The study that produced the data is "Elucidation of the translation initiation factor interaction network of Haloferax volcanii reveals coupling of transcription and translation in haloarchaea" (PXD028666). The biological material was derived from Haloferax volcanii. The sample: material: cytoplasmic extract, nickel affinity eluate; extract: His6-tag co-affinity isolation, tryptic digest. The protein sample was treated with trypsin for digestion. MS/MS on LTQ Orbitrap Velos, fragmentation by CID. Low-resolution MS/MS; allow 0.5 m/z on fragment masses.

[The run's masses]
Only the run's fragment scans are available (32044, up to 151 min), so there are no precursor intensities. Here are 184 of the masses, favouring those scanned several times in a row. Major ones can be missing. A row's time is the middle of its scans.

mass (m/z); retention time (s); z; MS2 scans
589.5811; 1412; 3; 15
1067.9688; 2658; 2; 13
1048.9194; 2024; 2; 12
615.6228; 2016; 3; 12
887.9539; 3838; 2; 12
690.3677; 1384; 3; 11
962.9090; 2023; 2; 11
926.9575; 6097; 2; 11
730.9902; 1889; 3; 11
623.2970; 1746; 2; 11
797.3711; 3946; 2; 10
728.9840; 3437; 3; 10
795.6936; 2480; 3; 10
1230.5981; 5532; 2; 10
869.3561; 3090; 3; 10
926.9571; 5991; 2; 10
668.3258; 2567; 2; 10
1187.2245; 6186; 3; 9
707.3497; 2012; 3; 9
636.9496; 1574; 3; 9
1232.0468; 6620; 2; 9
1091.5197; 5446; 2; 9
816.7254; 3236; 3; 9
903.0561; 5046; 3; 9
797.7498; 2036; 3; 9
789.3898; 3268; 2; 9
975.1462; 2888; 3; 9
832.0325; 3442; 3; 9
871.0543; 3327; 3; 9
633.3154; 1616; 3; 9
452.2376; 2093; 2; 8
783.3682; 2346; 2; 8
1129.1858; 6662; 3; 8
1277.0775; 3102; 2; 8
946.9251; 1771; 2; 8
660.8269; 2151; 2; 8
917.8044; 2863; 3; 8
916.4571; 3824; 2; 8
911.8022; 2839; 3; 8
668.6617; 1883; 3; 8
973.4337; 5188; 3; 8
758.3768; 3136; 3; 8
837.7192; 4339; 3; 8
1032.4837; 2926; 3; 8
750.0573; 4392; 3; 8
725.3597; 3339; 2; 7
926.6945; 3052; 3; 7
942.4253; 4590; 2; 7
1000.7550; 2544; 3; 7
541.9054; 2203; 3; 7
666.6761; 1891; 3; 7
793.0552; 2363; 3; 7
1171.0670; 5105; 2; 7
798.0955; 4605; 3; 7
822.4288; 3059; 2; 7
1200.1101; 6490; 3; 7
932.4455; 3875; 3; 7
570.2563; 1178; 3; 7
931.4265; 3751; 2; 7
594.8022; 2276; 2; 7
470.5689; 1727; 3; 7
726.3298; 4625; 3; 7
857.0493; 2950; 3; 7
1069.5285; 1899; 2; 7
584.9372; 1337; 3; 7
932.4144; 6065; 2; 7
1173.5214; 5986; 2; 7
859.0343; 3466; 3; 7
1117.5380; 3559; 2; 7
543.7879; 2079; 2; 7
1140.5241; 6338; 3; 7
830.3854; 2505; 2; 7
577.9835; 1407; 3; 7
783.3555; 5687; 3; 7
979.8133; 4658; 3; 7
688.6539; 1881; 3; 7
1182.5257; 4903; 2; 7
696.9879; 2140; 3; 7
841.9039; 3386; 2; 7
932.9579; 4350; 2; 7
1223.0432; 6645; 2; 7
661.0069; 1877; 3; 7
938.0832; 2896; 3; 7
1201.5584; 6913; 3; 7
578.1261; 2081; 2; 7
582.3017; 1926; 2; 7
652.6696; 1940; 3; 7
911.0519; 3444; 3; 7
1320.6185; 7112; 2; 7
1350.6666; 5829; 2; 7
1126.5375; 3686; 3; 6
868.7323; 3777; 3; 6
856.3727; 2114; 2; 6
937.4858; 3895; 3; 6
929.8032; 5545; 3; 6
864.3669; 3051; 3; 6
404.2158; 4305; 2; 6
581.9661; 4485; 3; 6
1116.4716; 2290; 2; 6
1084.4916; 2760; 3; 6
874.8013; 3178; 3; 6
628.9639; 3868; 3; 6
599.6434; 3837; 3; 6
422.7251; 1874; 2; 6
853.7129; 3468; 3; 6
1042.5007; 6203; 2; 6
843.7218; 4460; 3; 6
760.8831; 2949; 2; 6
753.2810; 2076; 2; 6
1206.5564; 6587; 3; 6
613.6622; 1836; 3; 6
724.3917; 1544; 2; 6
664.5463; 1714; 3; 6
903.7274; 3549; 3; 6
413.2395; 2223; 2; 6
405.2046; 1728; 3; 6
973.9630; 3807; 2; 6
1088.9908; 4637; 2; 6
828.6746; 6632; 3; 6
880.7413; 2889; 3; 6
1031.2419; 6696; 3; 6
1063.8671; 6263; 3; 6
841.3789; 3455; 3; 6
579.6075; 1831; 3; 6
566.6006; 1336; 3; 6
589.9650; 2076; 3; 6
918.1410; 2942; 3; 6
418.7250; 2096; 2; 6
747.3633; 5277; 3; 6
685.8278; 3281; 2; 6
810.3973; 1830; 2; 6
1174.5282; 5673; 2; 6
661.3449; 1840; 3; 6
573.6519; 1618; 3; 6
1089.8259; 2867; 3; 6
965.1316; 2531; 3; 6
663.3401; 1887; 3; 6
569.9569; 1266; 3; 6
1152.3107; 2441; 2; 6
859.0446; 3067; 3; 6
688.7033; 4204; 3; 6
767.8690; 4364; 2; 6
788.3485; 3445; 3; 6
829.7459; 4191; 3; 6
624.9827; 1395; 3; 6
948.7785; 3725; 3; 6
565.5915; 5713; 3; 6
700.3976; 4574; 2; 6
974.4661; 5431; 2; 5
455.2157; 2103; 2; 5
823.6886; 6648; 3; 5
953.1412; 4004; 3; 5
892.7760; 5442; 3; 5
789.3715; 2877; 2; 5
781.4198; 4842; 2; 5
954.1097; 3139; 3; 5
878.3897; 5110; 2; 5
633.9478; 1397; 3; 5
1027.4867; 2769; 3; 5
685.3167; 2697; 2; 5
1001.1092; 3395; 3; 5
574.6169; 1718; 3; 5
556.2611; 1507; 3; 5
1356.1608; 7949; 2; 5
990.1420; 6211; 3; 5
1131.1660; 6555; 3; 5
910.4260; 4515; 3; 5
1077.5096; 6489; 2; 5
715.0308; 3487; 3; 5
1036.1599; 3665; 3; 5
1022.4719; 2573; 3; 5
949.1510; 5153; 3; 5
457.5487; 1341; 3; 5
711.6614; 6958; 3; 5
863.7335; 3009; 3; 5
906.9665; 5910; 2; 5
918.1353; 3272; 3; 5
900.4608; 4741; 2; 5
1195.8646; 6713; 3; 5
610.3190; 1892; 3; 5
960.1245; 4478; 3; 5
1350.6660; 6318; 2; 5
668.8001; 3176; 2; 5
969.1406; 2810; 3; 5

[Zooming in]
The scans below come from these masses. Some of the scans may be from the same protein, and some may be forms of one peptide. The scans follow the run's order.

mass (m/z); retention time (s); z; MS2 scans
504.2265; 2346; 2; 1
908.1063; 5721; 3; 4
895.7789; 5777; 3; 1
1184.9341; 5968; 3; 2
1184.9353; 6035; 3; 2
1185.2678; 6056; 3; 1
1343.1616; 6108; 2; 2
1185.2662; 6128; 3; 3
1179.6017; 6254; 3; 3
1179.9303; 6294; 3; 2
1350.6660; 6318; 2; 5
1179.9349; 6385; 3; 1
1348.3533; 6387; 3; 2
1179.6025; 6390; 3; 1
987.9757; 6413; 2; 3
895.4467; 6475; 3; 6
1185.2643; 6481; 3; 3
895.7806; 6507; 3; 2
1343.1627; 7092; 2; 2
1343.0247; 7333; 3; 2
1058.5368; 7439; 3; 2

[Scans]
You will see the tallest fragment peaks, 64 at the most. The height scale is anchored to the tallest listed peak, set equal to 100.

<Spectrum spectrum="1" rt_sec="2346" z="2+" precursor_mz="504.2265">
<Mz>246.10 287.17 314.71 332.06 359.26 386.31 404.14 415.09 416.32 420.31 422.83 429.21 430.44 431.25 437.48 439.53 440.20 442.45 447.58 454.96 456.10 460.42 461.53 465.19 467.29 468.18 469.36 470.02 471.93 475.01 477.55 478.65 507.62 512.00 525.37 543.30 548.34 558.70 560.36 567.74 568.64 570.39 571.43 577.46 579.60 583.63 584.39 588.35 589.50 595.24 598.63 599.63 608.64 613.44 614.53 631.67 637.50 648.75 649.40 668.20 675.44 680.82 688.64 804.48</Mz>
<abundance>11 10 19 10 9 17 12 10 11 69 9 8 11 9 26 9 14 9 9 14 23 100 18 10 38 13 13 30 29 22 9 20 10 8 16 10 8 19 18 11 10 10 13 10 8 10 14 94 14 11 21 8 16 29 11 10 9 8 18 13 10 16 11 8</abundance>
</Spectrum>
Candidate: NMITGASQAD
ID confidence: 95%
Source protein: Elongation factor 1-alpha (tuf, A0A6C0USX6)
Assignments: {"420.31": "y4", "548.34": "y6", "649.40": "y7", "246.10": "b2", "359.26": "b3", "460.42": "b4", "588.35": "b6", "675.44": "b7", "570.39": "b6-H2O", "461.53": "b4 13C", "589.50": "b6 13C"}

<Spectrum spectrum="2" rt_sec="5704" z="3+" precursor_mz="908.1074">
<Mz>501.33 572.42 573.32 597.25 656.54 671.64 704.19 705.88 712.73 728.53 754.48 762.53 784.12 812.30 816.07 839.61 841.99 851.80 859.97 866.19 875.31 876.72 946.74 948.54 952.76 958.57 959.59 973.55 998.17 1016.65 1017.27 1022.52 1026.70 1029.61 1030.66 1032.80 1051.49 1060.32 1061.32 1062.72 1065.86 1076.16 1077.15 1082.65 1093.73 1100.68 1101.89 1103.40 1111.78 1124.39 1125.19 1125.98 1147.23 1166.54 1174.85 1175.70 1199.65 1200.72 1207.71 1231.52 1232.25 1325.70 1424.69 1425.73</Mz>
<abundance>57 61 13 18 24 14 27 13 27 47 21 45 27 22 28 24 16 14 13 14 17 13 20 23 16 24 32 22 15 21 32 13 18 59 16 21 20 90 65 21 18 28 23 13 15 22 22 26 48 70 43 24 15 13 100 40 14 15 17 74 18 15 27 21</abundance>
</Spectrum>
Candidate: NM(ox)ITGASQADNAVLVVAADDGVAPQTR and a sodium ion in place of a proton (+21.982 Da), position not fixed by the fragments
ID confidence: 90%
Source protein: Elongation factor 1-alpha (tuf, A0A6C0USX6)
Assignments: {"501.33": "y4", "572.42": "y5", "728.53": "y7", "958.57": "y9", "1029.61": "y10", "1100.68": "y11", "1199.65": "y12", "952.76": "y19^2+", "1016.65": "y20^2+", "1060.32": "y21^2+", "1124.39": "y23^2+", "1174.85": "y24^2+", "1231.52": "y25^2+", "656.54": "b13^2+", "1424.69": "b14", "762.53": "b15^2+", "812.30": "b16^2+", "998.17": "b20^2+", "1026.70": "b21^2+", "1076.16": "b22^2+", "1111.78": "b23^2+", "1082.65": "y11-H2O", "573.32": "y5 13C", "1030.66": "y10 13C", "1425.73": "b14 13C"}

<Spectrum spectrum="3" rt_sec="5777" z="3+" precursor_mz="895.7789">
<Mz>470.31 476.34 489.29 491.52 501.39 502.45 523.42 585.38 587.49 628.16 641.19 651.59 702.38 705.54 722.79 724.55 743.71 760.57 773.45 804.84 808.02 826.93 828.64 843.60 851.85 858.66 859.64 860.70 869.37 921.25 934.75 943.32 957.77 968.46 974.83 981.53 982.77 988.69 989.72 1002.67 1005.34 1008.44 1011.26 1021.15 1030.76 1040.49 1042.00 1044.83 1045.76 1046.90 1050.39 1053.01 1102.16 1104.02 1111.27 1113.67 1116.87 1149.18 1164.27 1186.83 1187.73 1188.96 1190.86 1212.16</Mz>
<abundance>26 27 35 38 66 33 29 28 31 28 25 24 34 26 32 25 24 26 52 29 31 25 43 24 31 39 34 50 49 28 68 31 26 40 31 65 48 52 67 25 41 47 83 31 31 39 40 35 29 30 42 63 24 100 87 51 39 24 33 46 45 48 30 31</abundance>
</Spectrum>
Candidate: none found

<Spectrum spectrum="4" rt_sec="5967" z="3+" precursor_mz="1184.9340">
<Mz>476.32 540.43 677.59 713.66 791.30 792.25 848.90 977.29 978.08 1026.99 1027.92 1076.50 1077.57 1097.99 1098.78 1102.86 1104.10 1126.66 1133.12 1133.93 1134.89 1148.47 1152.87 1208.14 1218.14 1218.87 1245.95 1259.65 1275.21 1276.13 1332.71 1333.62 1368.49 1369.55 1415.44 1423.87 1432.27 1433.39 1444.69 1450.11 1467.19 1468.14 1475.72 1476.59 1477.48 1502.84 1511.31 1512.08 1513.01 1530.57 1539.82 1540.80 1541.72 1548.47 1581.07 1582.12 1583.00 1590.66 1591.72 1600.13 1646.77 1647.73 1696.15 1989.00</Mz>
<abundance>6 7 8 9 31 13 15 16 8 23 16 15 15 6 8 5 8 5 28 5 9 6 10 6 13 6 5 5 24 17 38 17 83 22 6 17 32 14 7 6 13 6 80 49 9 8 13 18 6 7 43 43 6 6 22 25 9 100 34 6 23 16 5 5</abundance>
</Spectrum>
Candidate: NM(ox)ITGASQADNAVLVVAADDGVAPQTREHVFLAR
ID confidence: 90%
Source protein: Elongation factor 1-alpha (tuf, A0A6C0USX6)
Assignments: {"677.59": "y11^2+", "848.90": "y15^2+", "977.29": "y18^2+", "1076.50": "y20^2+", "1218.14": "y23^2+", "1475.72": "y28^2+", "1646.77": "y32^2+", "1097.99": "y32^3+", "476.32": "b4", "791.30": "y14^2+ or a8", "1026.99": "y19^2+ or y30^3+", "1581.07": "y14 or y31-H2O^2+"}

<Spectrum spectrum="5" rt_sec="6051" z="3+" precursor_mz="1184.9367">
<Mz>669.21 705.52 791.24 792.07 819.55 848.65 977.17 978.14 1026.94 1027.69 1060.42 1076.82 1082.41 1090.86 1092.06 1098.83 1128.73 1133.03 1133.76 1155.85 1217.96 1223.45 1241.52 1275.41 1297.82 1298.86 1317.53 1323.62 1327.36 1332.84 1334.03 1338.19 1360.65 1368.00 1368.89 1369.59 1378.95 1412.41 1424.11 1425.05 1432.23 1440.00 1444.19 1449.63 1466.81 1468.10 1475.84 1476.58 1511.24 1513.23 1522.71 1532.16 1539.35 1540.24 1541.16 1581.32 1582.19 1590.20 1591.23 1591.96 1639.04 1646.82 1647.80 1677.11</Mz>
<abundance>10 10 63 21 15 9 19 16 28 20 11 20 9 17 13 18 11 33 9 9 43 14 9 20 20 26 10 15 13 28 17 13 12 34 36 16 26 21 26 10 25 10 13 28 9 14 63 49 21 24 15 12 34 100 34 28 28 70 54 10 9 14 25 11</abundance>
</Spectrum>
Same precursor as scan 4. The peaks in common include scan 4's y15^2+, y18^2+, y23^2+ and y32^2+.
Candidate: NM(ox)ITGASQADNAVLVVAADDGVAPQTREHVFLAR
ID confidence: 90%
Source protein: Elongation factor 1-alpha (tuf, A0A6C0USX6)
Assignments: {"1128.73": "y9", "848.65": "y15^2+", "977.17": "y18^2+", "1133.03": "y21^2+", "1217.96": "y23^2+", "1368.00": "y26^2+", "1432.23": "y27^2+", "1511.24": "y29^2+", "1539.35": "y30^2+", "1590.20": "y31^2+", "1060.42": "y31^3+", "1646.82": "y32^2+", "819.55": "b8", "1026.94": "y19^2+ or y30^3+"}

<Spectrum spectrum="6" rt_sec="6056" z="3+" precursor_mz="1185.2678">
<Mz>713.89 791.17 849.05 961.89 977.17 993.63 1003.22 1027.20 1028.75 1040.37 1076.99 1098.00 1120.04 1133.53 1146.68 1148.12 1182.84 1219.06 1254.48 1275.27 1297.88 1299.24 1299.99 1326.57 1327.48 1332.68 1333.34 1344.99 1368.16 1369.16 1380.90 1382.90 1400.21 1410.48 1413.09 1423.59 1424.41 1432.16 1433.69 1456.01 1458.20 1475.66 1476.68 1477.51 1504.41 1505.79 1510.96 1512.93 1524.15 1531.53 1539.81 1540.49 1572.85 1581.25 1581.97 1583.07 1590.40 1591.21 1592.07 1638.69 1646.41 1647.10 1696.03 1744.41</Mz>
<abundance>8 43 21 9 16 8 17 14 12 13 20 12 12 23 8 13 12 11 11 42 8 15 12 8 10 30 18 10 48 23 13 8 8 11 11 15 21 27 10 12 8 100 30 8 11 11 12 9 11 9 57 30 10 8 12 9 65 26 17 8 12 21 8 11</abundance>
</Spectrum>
Candidate: NM(ox)ITGASQADNAVLVVAADDGVAPQ(deam)TREHVFLAR
ID confidence: 35%
Source protein: Elongation factor 1-alpha (tuf, A0A6C0USX6), if the peptide is right
Assignments: {"1581.97": "y14", "849.05": "y15^2+", "1076.99": "y20^2+", "1133.53": "y21^2+", "1182.84": "y22^2+", "1275.27": "y24^2+", "1332.68": "y25^2+", "1368.16": "y26^2+", "1432.16": "y27^2+", "1539.81": "y30^2+", "1590.40": "y31^2+", "1647.10": "y32^2+", "1572.85": "a16", "1027.20": "y19^2+ or y30^3+", "1475.66": "y28^2+ or b29^2+", "1583.07": "y14 13C"}

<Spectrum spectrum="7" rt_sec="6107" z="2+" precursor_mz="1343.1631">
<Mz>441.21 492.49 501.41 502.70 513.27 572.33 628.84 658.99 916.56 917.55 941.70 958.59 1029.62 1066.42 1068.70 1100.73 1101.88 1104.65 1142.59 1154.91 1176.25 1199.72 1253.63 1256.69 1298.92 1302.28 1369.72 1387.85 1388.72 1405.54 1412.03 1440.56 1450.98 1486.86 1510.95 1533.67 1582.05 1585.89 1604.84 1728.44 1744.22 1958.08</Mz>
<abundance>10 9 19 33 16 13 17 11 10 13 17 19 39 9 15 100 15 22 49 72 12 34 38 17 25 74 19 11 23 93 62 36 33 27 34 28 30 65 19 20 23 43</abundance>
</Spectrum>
Candidate: NMITGASQADN(deam)AVLVVAADDGVAPQTR
ID confidence: 40%
Alternatives: NMITGASQ(deam)ADNAVLVVAADDGVAPQTR, 25%; N(deam)MITGASQADNAVLVVAADDGVAPQTR, 20%
The site of the modification is ambiguous.
Source protein: Elongation factor 1-alpha (tuf, A0A6C0USX6)
Assignments for the first candidate: {"501.41": "y4", "572.33": "y5", "958.59": "y9", "1029.62": "y10", "1100.73": "y11", "1199.72": "y12", "1298.92": "y13", "1412.03": "y14", "1510.95": "y15", "1582.05": "y16", "1104.65": "b11", "1387.85": "b14", "1486.86": "b15", "1585.89": "b16", "1958.08": "b20", "1256.69": "b13-H2O", "1369.72": "b14-H2O", "1101.88": "y11 13C"}

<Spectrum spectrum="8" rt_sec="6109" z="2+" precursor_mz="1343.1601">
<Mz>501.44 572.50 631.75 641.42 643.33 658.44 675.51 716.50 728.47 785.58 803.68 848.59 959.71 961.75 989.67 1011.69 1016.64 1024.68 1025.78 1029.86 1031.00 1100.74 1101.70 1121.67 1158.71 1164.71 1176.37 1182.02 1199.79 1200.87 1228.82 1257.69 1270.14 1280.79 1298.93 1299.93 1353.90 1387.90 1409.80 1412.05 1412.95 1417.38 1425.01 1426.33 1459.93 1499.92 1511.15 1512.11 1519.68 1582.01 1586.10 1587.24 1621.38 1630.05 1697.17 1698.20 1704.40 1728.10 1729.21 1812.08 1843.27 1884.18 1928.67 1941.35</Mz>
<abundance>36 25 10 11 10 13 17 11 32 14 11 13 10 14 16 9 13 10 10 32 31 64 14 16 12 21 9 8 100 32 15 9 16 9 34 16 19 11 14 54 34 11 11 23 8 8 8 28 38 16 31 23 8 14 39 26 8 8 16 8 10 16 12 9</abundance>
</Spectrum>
Against scan 2, the neutral mass is about 36.99 Da lighter. Shared peaks include that scan's y4, y5, y7, y10, y11 and y12. Moved by the same mass: that scan's b14 to 1387.90.
Candidate: NMITGASQADN(deam)AVLVVAADDGVAPQTR
ID confidence: 95%
Source protein: Elongation factor 1-alpha (tuf, A0A6C0USX6)
Assignments: {"501.44": "y4", "572.50": "y5", "728.47": "y7", "1029.86": "y10", "1100.74": "y11", "1199.79": "y12", "1298.93": "y13", "1412.05": "y14", "1511.15": "y15", "1582.01": "y16", "1697.17": "y17", "1812.08": "y18", "675.51": "b7", "803.68": "b8", "989.67": "b10", "1387.90": "b14", "1586.10": "b16", "1728.10": "b18", "1011.69": "y10-H2O", "1280.79": "y13-H2O", "658.44": "b7-NH3", "785.58": "b8-H2O", "1158.71": "b12-NH3", "1257.69": "b13-NH3", "1101.70": "y11 13C", "1200.87": "y12 13C", "1299.93": "y13 13C", "1412.95": "y14 13C", "1587.24": "b16 13C", "1698.20": "y17 13C"}

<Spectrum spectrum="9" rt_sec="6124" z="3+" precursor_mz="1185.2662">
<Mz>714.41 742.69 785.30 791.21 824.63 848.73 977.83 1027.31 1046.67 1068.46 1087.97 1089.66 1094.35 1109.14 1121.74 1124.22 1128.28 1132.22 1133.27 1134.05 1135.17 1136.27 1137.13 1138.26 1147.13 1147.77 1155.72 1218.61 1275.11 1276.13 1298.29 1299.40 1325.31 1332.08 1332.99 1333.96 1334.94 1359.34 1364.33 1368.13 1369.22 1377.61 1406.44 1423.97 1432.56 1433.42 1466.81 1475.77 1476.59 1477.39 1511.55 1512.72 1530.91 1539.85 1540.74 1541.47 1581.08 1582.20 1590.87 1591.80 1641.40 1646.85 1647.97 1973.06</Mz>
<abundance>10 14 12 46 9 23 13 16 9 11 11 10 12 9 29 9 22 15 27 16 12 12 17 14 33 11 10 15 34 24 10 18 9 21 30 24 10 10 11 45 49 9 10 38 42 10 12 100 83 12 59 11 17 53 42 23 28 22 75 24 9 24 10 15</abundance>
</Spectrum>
Against scan 5, the neutral mass is about 0.99 Da heavier. Shared peaks include that scan's y21^2+, y26^2+, y27^2+, y29^2+, y30^2+ and y32^2+.
Candidate: NM(ox)ITGASQADNAVLVVAADDGVAPQ(deam)TREHVFLAR
ID confidence: 60%
Source protein: Elongation factor 1-alpha (tuf, A0A6C0USX6), if the peptide is right
Assignments: {"1133.27": "y21^2+", "1218.61": "y23^2+", "1275.11": "y24^2+", "1332.99": "y25^2+", "1368.13": "y26^2+", "1432.56": "y27^2+", "1511.55": "y29^2+", "1539.85": "y30^2+", "1646.85": "y32^2+", "1973.06": "b20", "1124.22": "y21-H2O^2+", "1359.34": "y26-H2O^2+", "1530.91": "y30-H2O^2+"}

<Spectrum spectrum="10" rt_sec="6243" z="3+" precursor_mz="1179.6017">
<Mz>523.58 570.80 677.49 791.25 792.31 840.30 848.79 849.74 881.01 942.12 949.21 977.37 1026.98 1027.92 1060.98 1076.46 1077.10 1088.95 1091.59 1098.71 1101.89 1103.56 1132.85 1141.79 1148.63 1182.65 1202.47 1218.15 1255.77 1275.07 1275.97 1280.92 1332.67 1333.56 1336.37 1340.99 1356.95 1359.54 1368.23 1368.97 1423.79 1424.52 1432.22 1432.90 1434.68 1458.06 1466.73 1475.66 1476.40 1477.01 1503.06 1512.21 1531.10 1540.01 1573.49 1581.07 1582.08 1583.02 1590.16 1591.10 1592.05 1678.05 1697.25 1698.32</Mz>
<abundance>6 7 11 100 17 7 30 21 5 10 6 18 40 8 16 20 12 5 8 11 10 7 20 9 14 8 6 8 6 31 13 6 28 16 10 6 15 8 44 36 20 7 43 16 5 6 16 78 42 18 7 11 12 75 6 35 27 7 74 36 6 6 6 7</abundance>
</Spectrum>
Relative to scan 4, this peptide measures about 16.00 Da lighter. Shared peaks include that scan's y11^2+, y15^2+, y18^2+, y20^2+, y23^2+ and y28^2+.
Candidate: NMITGASQADNAVLVVAADDGVAPQTREHVFLAR
ID confidence: 99%
Source protein: Elongation factor 1-alpha (tuf, A0A6C0USX6)
Assignments: {"677.49": "y11^2+", "791.25": "y14^2+", "848.79": "y15^2+", "977.37": "y18^2+", "1076.46": "y20^2+", "1132.85": "y21^2+", "1218.15": "y23^2+", "1275.07": "y24^2+", "1332.67": "y25^2+", "1432.22": "y27^2+", "1475.66": "y28^2+", "1103.56": "b11", "1026.98": "y19^2+ or y30^3+", "1590.16": "y31^2+ or b31^2+"}

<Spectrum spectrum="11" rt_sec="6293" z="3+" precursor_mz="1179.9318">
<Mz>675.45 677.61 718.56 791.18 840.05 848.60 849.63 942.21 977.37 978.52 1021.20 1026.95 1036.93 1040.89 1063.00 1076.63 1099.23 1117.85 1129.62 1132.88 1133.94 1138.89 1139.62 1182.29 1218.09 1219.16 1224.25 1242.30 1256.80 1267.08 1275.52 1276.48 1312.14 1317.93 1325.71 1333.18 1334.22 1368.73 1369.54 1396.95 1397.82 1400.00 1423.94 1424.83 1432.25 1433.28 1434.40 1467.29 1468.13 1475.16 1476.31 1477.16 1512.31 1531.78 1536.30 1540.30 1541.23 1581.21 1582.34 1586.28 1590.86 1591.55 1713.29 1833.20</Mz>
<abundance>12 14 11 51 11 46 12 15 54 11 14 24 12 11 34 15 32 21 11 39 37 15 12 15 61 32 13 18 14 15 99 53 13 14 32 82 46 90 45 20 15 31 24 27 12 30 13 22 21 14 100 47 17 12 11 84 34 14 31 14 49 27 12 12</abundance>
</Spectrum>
Against scan 10, the neutral mass is about 0.99 Da heavier. The peaks in common include that scan's y18^2+, y20^2+, y21^2+, y23^2+, y24^2+ and y27^2+.
Candidate: NMITGASQADNAVLVVAADDGVAPQ(deam)TREHVFLAR
ID confidence: 65%
Source protein: Elongation factor 1-alpha (tuf, A0A6C0USX6), if the peptide is right
Assignments: {"942.21": "y17^2+", "977.37": "y18^2+", "1076.63": "y20^2+", "1132.88": "y21^2+", "1218.09": "y23^2+", "1275.52": "y24^2+", "1333.18": "y25^2+", "1432.25": "y27^2+", "675.45": "b7", "1026.95": "y19^2+ or y30^3+", "1581.21": "b31-H2O^2+ or y31-H2O^2+"}

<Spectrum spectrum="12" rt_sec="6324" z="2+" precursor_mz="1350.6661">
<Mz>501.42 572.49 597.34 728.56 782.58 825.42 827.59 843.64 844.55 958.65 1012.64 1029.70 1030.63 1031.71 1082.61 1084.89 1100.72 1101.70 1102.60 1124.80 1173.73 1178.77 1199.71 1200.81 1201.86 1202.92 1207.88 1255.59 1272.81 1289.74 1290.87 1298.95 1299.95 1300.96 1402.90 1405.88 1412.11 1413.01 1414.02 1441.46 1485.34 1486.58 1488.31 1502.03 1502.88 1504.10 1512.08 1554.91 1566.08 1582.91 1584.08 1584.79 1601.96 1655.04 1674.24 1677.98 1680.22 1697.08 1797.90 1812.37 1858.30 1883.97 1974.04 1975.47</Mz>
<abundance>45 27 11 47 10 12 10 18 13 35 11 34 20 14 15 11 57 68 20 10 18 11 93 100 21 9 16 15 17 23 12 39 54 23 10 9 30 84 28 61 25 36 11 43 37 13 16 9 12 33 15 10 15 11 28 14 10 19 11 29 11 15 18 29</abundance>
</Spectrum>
Against scan 2, the neutral mass is about 21.98 Da lighter. Recurring here: scan 2's y4, y5, y7, y9, y10, y11 and y12. Shifted by that mass: that scan's b14 to 1402.90.
Candidate: NM(ox)ITGASQADNAVLVVAADDGVAPQTR
ID confidence: 90%
Source protein: Elongation factor 1-alpha (tuf, A0A6C0USX6)
Assignments: {"501.42": "y4", "572.49": "y5", "728.56": "y7", "843.64": "y8", "958.65": "y9", "1029.70": "y10", "1100.72": "y11", "1199.71": "y12", "1298.95": "y13", "1412.11": "y14", "1084.89": "y22^2+", "1289.74": "b13", "1402.90": "b14", "1502.03": "b15", "1012.64": "y10-NH3", "1082.61": "y11-H2O", "782.58": "y16-H2O^2+", "1677.98": "y17-H2O", "1101.70": "b11-H2O", "1173.73": "b12-NH3", "1272.81": "b13-NH3", "1582.91": "b16-H2O", "1655.04": "b17-NH3", "844.55": "y8 13C", "1030.63": "y10 13C", "1290.87": "b13 13C", "1502.88": "b15 13C", "1584.08": "b16-H2O 13C"}

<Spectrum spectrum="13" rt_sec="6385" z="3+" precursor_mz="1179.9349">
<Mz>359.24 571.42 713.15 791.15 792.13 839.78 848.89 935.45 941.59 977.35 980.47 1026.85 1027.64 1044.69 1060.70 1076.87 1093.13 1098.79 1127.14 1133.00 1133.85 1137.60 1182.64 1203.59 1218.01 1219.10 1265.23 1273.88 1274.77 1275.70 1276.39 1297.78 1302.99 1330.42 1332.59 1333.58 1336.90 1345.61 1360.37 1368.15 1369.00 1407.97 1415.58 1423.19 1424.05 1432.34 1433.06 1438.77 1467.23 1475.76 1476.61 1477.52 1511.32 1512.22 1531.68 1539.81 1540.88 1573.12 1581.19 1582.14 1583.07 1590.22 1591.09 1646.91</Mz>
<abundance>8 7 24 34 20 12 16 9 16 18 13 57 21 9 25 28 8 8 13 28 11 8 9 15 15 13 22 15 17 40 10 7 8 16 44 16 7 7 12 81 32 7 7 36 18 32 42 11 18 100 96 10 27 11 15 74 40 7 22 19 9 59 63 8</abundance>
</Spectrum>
Compared with scan 10, the neutral mass is about 1.00 Da heavier. Shared peaks include scan 10's y15^2+, y18^2+, y20^2+, y21^2+, y23^2+, y25^2+, y27^2+ and y28^2+.
Candidate: NMITGASQADNAVLVVAADDGVAPQ(deam)TREHVFLAR
ID confidence: 75%
Source protein: Elongation factor 1-alpha (tuf, A0A6C0USX6), if the peptide is right
Assignments: {"848.89": "y15^2+", "977.35": "y18^2+", "1076.87": "y20^2+", "1133.00": "y21^2+", "1182.64": "y22^2+", "1218.01": "y23^2+", "1332.59": "y25^2+", "1368.15": "y26^2+", "1432.34": "y27^2+", "1475.76": "y28^2+", "1511.32": "y29^2+", "1539.81": "y30^2+", "1336.90": "y11-H2O", "1407.97": "y12-H2O", "571.42": "b6-NH3", "359.24": "y3 or b3", "1026.85": "y19^2+ or y30^3+", "1060.70": "y31^3+ or b31^3+", "1590.22": "y31^2+ or b31^2+", "1646.91": "y32^2+ or b32^2+"}

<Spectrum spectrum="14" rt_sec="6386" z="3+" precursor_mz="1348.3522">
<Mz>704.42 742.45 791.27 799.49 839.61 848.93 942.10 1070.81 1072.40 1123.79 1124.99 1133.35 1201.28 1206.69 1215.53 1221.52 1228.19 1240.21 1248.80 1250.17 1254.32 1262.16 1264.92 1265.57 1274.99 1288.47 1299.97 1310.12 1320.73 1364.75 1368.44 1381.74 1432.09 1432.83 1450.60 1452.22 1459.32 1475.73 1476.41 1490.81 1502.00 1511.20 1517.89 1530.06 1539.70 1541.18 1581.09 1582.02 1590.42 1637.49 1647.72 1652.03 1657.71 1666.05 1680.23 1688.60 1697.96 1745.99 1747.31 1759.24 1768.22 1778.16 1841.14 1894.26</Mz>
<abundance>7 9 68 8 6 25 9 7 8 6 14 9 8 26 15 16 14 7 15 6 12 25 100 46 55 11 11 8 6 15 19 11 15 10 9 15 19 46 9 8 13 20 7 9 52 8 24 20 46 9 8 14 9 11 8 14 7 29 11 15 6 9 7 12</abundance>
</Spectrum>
Compared with scan 5, the neutral mass is about 490.25 Da heavier. Recurring here: scan 5's y15^2+, y21^2+, y26^2+, y27^2+, y29^2+, y30^2+ and y31^2+.
Candidate: DFVKNM(ox)ITGASQADNAVLVVAADDGVAPQ(deam)TREHVFLAR
ID confidence: 70%
Source protein: Elongation factor 1-alpha (tuf, A0A6C0USX6), if the peptide is right
Assignments: {"742.45": "y6", "791.27": "y14^2+", "848.93": "y15^2+", "942.10": "y17^2+", "1133.35": "y21^2+", "1274.99": "y24^2+", "1368.44": "y26^2+", "1432.09": "y27^2+", "1475.73": "y28^2+", "1511.20": "y29^2+", "1539.70": "y30^2+", "1590.42": "y31^2+", "1228.19": "y35^3+", "1310.12": "b26^2+ or y37^3+"}

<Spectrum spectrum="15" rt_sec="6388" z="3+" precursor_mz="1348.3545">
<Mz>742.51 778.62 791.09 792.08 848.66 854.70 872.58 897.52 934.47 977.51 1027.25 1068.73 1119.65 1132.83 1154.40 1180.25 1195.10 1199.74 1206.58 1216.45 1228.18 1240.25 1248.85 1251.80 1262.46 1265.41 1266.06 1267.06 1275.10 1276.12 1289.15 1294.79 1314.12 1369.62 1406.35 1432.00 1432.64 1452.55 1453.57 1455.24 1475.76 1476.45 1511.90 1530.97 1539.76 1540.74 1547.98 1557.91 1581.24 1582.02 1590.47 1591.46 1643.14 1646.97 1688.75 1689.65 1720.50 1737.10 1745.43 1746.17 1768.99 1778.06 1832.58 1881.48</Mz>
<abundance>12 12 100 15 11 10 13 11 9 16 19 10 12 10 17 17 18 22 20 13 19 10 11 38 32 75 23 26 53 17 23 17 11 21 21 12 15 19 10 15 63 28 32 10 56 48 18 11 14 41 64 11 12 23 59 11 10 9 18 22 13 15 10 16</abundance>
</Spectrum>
Candidate: DFVKNM(ox)ITGASQADNAVLVVAADDGVAPQ(deam)TREHVFLAR
ID confidence: 45%
Alternatives: DFVKNM(ox)ITGASQADN(deam)AVLVVAADDGVAPQTREHVFLAR, 10%
The site of the modification is ambiguous.
Source protein: Elongation factor 1-alpha (tuf, A0A6C0USX6), if the peptide is right
Assignments for the first candidate: {"742.51": "y6", "1582.02": "y14", "977.51": "y18^2+", "1275.10": "y24^2+", "1432.64": "y27^2+", "1475.76": "y28^2+", "1539.76": "y30^2+", "1590.47": "y31^2+", "1646.97": "y32^2+", "1720.50": "y33^2+", "1228.18": "y35^3+", "1530.97": "y30-H2O^2+", "1027.25": "y19^2+ or y30^3+"}

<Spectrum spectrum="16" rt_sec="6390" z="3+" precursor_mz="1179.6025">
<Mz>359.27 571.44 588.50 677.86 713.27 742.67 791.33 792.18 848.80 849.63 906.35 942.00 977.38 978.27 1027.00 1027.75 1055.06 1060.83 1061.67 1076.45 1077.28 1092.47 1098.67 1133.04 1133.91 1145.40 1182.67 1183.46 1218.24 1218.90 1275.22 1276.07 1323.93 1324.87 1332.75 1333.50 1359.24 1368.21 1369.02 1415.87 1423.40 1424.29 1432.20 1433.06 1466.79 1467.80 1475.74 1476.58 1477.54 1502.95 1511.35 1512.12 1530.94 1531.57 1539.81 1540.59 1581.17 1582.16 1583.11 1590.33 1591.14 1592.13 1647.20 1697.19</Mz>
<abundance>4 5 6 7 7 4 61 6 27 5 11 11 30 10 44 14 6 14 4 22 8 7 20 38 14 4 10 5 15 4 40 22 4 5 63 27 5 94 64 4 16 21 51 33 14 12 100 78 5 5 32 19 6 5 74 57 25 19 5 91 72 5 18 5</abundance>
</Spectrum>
Same precursor as scan 10, but 2 min later. Shared peaks include scan 10's y14^2+, y15^2+, y18^2+, y20^2+, y21^2+, y27^2+ and y28^2+.
Candidate: NMITGASQADNAVLVVAADDGVAPQTREHVFLAR
ID confidence: 98%
Source protein: Elongation factor 1-alpha (tuf, A0A6C0USX6)
Assignments: {"742.67": "y6", "791.33": "y14^2+", "848.80": "y15^2+", "977.38": "y18^2+", "1076.45": "y20^2+", "1133.04": "y21^2+", "1368.21": "y26^2+", "1432.20": "y27^2+", "1475.74": "y28^2+", "1333.50": "b27^2+", "1324.87": "b27-H2O^2+", "906.35": "y16^2+ or y26-H2O^3+", "1027.00": "y19^2+ or y30^3+"}

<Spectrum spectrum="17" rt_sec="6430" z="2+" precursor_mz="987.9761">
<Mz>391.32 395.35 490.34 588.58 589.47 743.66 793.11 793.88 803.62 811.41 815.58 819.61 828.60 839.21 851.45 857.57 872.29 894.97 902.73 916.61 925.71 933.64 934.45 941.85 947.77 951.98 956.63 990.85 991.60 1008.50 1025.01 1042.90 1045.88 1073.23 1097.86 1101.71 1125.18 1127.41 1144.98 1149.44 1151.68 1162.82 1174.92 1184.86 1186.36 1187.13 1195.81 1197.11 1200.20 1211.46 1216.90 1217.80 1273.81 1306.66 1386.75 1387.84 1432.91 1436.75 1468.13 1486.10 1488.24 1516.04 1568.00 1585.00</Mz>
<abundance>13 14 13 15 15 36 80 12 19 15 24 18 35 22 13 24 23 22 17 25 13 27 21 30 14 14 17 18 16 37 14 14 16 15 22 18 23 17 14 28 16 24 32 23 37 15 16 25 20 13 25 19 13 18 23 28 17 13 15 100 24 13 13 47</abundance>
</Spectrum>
Against scan 1, the neutral mass is about 967.50 Da heavier. Recurring here: scan 1's b6. Shifted by that mass: scan 1's y4 to 1387.84 (y14 here), y6 to 1516.04 (y16 here).
Candidate: NMITGASQADNAVLVVAADD
ID confidence: 99%
Source protein: Elongation factor 1-alpha (tuf, A0A6C0USX6)
Assignments: {"391.32": "y4", "490.34": "y5", "589.47": "y6", "1101.71": "y11", "1387.84": "y14", "1516.04": "y16", "588.58": "b6", "803.62": "b8", "1174.92": "b12", "1273.81": "b13", "1386.75": "b14", "1486.10": "b15", "1585.00": "b16", "857.57": "b9-NH3", "1568.00": "b16-NH3"}

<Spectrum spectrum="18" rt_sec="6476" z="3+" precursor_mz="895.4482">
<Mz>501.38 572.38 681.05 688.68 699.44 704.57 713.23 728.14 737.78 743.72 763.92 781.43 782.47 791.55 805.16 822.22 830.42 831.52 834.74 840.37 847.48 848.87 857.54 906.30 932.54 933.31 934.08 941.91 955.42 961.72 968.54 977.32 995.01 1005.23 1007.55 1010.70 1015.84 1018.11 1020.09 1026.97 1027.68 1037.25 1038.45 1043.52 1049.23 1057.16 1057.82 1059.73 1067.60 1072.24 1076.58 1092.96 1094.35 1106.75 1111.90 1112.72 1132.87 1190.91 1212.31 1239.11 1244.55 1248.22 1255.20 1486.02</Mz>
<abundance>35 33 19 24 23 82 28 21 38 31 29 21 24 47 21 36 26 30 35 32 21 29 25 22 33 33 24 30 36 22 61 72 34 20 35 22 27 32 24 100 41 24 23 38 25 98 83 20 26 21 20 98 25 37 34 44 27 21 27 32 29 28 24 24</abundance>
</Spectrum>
Relative to scan 10, the neutral mass is about 852.46 Da lighter. Moved by the same mass, divided by the ion's charge: scan 10's y23^2+ to 791.55 (y16^2+ here), y24^2+ to 848.87 (y17^2+ here), y25^2+ to 906.30 (y18^2+ here), y28^2+ to 1049.23 (y21^2+ here).
Candidate: NMITGASQADNAVLVVAADDGVAPQTR
ID confidence: 90%
Source protein: Elongation factor 1-alpha (tuf, A0A6C0USX6)
Assignments: {"501.38": "y4", "572.38": "y5", "791.55": "y16^2+", "848.87": "y17^2+", "906.30": "y18^2+", "941.91": "y19^2+", "1049.23": "y21^2+", "743.72": "b15^2+", "1007.55": "b21^2+", "1057.16": "b22^2+", "1092.96": "b23^2+", "782.47": "y16-H2O^2+"}

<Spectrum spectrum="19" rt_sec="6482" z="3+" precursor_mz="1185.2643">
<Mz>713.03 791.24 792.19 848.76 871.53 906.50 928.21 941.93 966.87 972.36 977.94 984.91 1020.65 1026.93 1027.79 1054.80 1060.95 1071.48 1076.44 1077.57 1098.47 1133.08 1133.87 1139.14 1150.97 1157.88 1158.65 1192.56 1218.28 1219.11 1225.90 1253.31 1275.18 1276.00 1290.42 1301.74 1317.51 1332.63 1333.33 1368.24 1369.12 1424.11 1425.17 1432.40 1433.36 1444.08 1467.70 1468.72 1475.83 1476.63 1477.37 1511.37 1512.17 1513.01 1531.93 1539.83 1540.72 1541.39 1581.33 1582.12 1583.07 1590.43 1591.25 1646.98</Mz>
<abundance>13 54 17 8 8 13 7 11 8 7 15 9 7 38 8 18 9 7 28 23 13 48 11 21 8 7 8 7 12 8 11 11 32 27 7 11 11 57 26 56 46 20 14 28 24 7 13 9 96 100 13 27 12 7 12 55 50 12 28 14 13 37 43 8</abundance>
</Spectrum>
Compared with scan 5, this peptide measures about 0.98 Da heavier. Recurring here: that scan's y21^2+, y23^2+, y26^2+, y27^2+, y29^2+, y30^2+, y31^2+ and y32^2+.
Candidate: NM(ox)ITGASQADNAVLVVAADDGVAPQ(deam)TREHVFLAR
ID confidence: 75%
Source protein: Elongation factor 1-alpha (tuf, A0A6C0USX6), if the peptide is right
Assignments: {"871.53": "y7", "941.93": "y17^2+", "1076.44": "y20^2+", "1133.08": "y21^2+", "1218.28": "y23^2+", "1275.18": "y24^2+", "1332.63": "y25^2+", "1368.24": "y26^2+", "1432.40": "y27^2+", "1475.83": "y28^2+", "1511.37": "y29^2+", "1539.83": "y30^2+", "1590.43": "y31^2+", "1646.98": "y32^2+", "1098.47": "y32^3+", "906.50": "y16^2+ or y26-H2O^3+", "1026.93": "y19^2+ or y30^3+"}

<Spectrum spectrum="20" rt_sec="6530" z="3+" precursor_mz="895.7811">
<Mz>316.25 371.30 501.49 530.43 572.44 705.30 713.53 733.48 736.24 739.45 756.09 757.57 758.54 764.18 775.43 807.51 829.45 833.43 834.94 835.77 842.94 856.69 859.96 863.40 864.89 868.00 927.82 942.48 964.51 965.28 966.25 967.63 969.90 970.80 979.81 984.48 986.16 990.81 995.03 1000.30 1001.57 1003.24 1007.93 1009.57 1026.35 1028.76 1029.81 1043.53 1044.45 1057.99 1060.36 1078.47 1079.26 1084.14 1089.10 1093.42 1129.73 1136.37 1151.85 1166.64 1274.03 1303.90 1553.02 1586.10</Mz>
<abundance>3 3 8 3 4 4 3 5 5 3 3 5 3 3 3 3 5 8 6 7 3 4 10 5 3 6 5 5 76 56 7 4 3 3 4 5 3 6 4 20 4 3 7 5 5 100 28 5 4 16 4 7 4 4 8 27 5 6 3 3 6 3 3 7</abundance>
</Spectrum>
Candidate: NMITGASQ(deam)ADNAVLVVAADDGVAPQTR
ID confidence: 10%
Alternatives: N(deam)MITGASQADNAVLVVAADDGVAPQTR, 10%; NMITGASQADN(deam)AVLVVAADDGVAPQTR, 10%
The site of the modification is ambiguous.
Source protein: Elongation factor 1-alpha (tuf, A0A6C0USX6), if the peptide is right
Assignments for the first candidate: {"501.49": "y4", "572.44": "y5", "756.09": "y15^2+", "990.81": "b10", "1586.10": "b16", "864.89": "b18^2+", "979.81": "b20^2+", "1057.99": "b22^2+", "1093.42": "b23^2+"}

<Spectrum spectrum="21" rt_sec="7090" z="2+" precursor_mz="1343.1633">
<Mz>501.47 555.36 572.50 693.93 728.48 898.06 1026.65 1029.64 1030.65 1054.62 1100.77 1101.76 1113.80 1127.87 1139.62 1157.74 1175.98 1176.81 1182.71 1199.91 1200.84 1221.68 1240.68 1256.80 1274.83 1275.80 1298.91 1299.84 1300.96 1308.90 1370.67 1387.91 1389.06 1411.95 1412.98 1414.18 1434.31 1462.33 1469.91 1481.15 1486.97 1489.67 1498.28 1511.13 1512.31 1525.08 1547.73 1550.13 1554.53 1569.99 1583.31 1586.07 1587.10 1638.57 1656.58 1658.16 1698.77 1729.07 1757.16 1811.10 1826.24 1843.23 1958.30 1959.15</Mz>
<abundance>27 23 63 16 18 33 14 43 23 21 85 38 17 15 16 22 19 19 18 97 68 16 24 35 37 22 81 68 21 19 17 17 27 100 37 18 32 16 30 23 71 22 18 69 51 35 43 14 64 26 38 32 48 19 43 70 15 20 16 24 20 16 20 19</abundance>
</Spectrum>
Candidate: N(deam)MITGASQADNAVLVVAADDGVAPQTR
ID confidence: 40%
Alternatives: NMITGASQ(deam)ADNAVLVVAADDGVAPQTR, 35%; NMITGASQADN(deam)AVLVVAADDGVAPQTR, 5%
The site of the modification is ambiguous.
Source protein: Elongation factor 1-alpha (tuf, A0A6C0USX6)
Assignments for the first candidate: {"501.47": "y4", "572.50": "y5", "728.48": "y7", "1029.64": "y10", "1100.77": "y11", "1199.91": "y12", "1298.91": "y13", "1411.95": "y14", "1511.13": "y15", "1811.10": "y18", "1274.83": "b13", "1387.91": "b14", "1486.97": "b15", "1586.07": "b16", "1843.23": "b19", "1182.71": "y12-NH3", "1157.74": "b12-H2O", "1256.80": "b13-H2O", "1469.91": "b15-NH3", "1030.65": "y10 13C", "1101.76": "y11 13C", "1200.84": "y12 13C", "1275.80": "b13 13C", "1299.84": "y13 13C", "1412.98": "y14 13C", "1512.31": "y15 13C"}

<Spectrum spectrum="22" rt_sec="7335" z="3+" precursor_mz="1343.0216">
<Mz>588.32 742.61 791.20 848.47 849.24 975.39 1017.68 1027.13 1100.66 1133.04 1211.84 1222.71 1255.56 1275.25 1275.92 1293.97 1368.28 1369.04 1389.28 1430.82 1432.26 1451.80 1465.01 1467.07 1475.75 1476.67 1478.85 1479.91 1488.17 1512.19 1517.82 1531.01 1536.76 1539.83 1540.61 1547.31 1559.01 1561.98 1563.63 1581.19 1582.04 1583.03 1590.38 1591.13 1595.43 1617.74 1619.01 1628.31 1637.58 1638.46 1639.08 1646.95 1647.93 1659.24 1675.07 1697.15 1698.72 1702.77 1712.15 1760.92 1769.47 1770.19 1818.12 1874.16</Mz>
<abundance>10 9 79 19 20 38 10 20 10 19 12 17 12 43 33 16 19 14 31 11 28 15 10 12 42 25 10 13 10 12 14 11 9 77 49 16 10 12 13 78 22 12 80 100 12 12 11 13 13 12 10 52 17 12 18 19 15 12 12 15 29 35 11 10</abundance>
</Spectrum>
Candidate: DFVKNMITGASQADNAVLVVAADDGVAPQ(deam)TREHVFLAR
ID confidence: 40%
Source protein: Elongation factor 1-alpha (tuf, A0A6C0USX6), if the peptide is right
Assignments: {"742.61": "y6", "1697.15": "y15", "849.24": "y15^2+", "1133.04": "y21^2+", "1275.25": "y24^2+", "1368.28": "y26^2+", "1432.26": "y27^2+", "1475.75": "y28^2+", "1539.83": "y30^2+", "1590.38": "y31^2+", "1646.95": "y32^2+", "1769.47": "y34^2+", "848.47": "b7", "1478.85": "b14", "1712.15": "b33^2+", "1467.07": "y28-H2O^2+", "1531.01": "y30-H2O^2+", "1874.16": "y36-H2O^2+", "1027.13": "y19^2+ or y30^3+"}

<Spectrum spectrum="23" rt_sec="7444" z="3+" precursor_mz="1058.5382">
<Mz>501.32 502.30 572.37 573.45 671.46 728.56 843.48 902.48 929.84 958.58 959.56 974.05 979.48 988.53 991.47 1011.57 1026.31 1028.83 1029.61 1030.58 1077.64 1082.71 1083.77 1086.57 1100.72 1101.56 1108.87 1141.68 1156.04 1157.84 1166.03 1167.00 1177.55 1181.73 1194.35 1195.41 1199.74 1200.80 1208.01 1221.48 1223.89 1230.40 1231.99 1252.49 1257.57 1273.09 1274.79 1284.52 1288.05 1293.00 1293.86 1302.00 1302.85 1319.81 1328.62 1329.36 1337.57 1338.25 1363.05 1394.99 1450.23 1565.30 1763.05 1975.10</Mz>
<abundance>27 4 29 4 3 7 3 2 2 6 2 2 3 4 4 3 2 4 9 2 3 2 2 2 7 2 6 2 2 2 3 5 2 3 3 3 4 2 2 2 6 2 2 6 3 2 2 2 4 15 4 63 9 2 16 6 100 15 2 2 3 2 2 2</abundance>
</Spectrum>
Compared with scan 18, the neutral mass is about 489.27 Da heavier. Recurring here: that scan's y4 and y5. Moved by the same mass, divided by the ion's charge: that scan's b21^2+ to 1252.49 (b25^2+ here), b22^2+ to 1302.00 (b26^2+ here), b23^2+ to 1337.57 (b27^2+ here).
Candidate: DFVKNMITGASQADNAVLVVAADDGVAPQTR
ID confidence: 90%
Source protein: Elongation factor 1-alpha (tuf, A0A6C0USX6)
Assignments: {"501.32": "y4", "572.37": "y5", "671.46": "y6", "728.56": "y7", "843.48": "y8", "958.58": "y9", "1029.61": "y10", "1100.72": "y11", "1199.74": "y12", "1077.64": "b10", "1763.05": "b17", "1975.10": "b19", "1108.87": "b22^2+", "1223.89": "b24^2+", "1252.49": "b25^2+", "1302.00": "b26^2+", "1337.57": "b27^2+", "1011.57": "y10-H2O", "1181.73": "y12-H2O", "1028.83": "b20-H2O^2+", "1293.00": "b26-H2O^2+", "1328.62": "b27-H2O^2+ or b27-NH3^2+", "502.30": "y4 13C", "573.45": "y5 13C", "959.56": "y9 13C", "1030.58": "y10 13C", "1101.56": "y11 13C", "1200.80": "y12 13C"}

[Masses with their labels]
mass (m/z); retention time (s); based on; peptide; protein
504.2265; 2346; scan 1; NMITGASQAD; tuf
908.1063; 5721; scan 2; NM(ox)ITGASQADNAVLVVAADDGVAPQTR plus a sodium ion in place of a proton (+21.982 Da), site not determined; tuf
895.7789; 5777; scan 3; unknown; -
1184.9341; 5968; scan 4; NM(ox)ITGASQADNAVLVVAADDGVAPQTREHVFLAR; tuf
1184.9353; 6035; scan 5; NM(ox)ITGASQADNAVLVVAADDGVAPQTREHVFLAR; tuf
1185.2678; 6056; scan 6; NM(ox)ITGASQADNAVLVVAADDGVAPQ(deam)TREHVFLAR (only a guess); tuf, if the peptide is right
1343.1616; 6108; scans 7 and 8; NMITGASQADN(deam)AVLVVAADDGVAPQTR; tuf
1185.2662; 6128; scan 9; NM(ox)ITGASQADNAVLVVAADDGVAPQ(deam)TREHVFLAR (uncertain); tuf, if the peptide is right
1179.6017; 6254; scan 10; NMITGASQADNAVLVVAADDGVAPQTREHVFLAR; tuf
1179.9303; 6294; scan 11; NMITGASQADNAVLVVAADDGVAPQ(deam)TREHVFLAR (uncertain); tuf, if the peptide is right
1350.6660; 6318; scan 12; NM(ox)ITGASQADNAVLVVAADDGVAPQTR; tuf
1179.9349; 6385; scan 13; NMITGASQADNAVLVVAADDGVAPQ(deam)TREHVFLAR (uncertain); tuf, if the peptide is right
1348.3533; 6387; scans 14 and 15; DFVKNM(ox)ITGASQADNAVLVVAADDGVAPQ(deam)TREHVFLAR (uncertain); tuf, if the peptide is right
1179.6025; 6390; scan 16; NMITGASQADNAVLVVAADDGVAPQTREHVFLAR; tuf
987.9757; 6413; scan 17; NMITGASQADNAVLVVAADD; tuf
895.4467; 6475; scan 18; NMITGASQADNAVLVVAADDGVAPQTR; tuf
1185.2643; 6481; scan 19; NM(ox)ITGASQADNAVLVVAADDGVAPQ(deam)TREHVFLAR (uncertain); tuf, if the peptide is right
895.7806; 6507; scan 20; NMITGASQ(deam)ADNAVLVVAADDGVAPQTR (only a guess); tuf, if the peptide is right
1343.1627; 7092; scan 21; N(deam)MITGASQADNAVLVVAADDGVAPQTR (site uncertain); tuf
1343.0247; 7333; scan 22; DFVKNMITGASQADNAVLVVAADDGVAPQ(deam)TREHVFLAR (only a guess); tuf, if the peptide is right
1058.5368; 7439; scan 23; DFVKNMITGASQADNAVLVVAADDGVAPQTR; tuf

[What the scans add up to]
- Scans 1, 2, 4, 5, 7, 8, 10, 12, 16, 17, 18, 21 and 23: 5 peptides of Elongation factor 1-alpha (tuf, A0A6C0USX6). These scans cover residues 96-133 of its 421 residues. Scans 6, 9, 11, 13, 14, 15, 19, 20 and 22 may belong here too.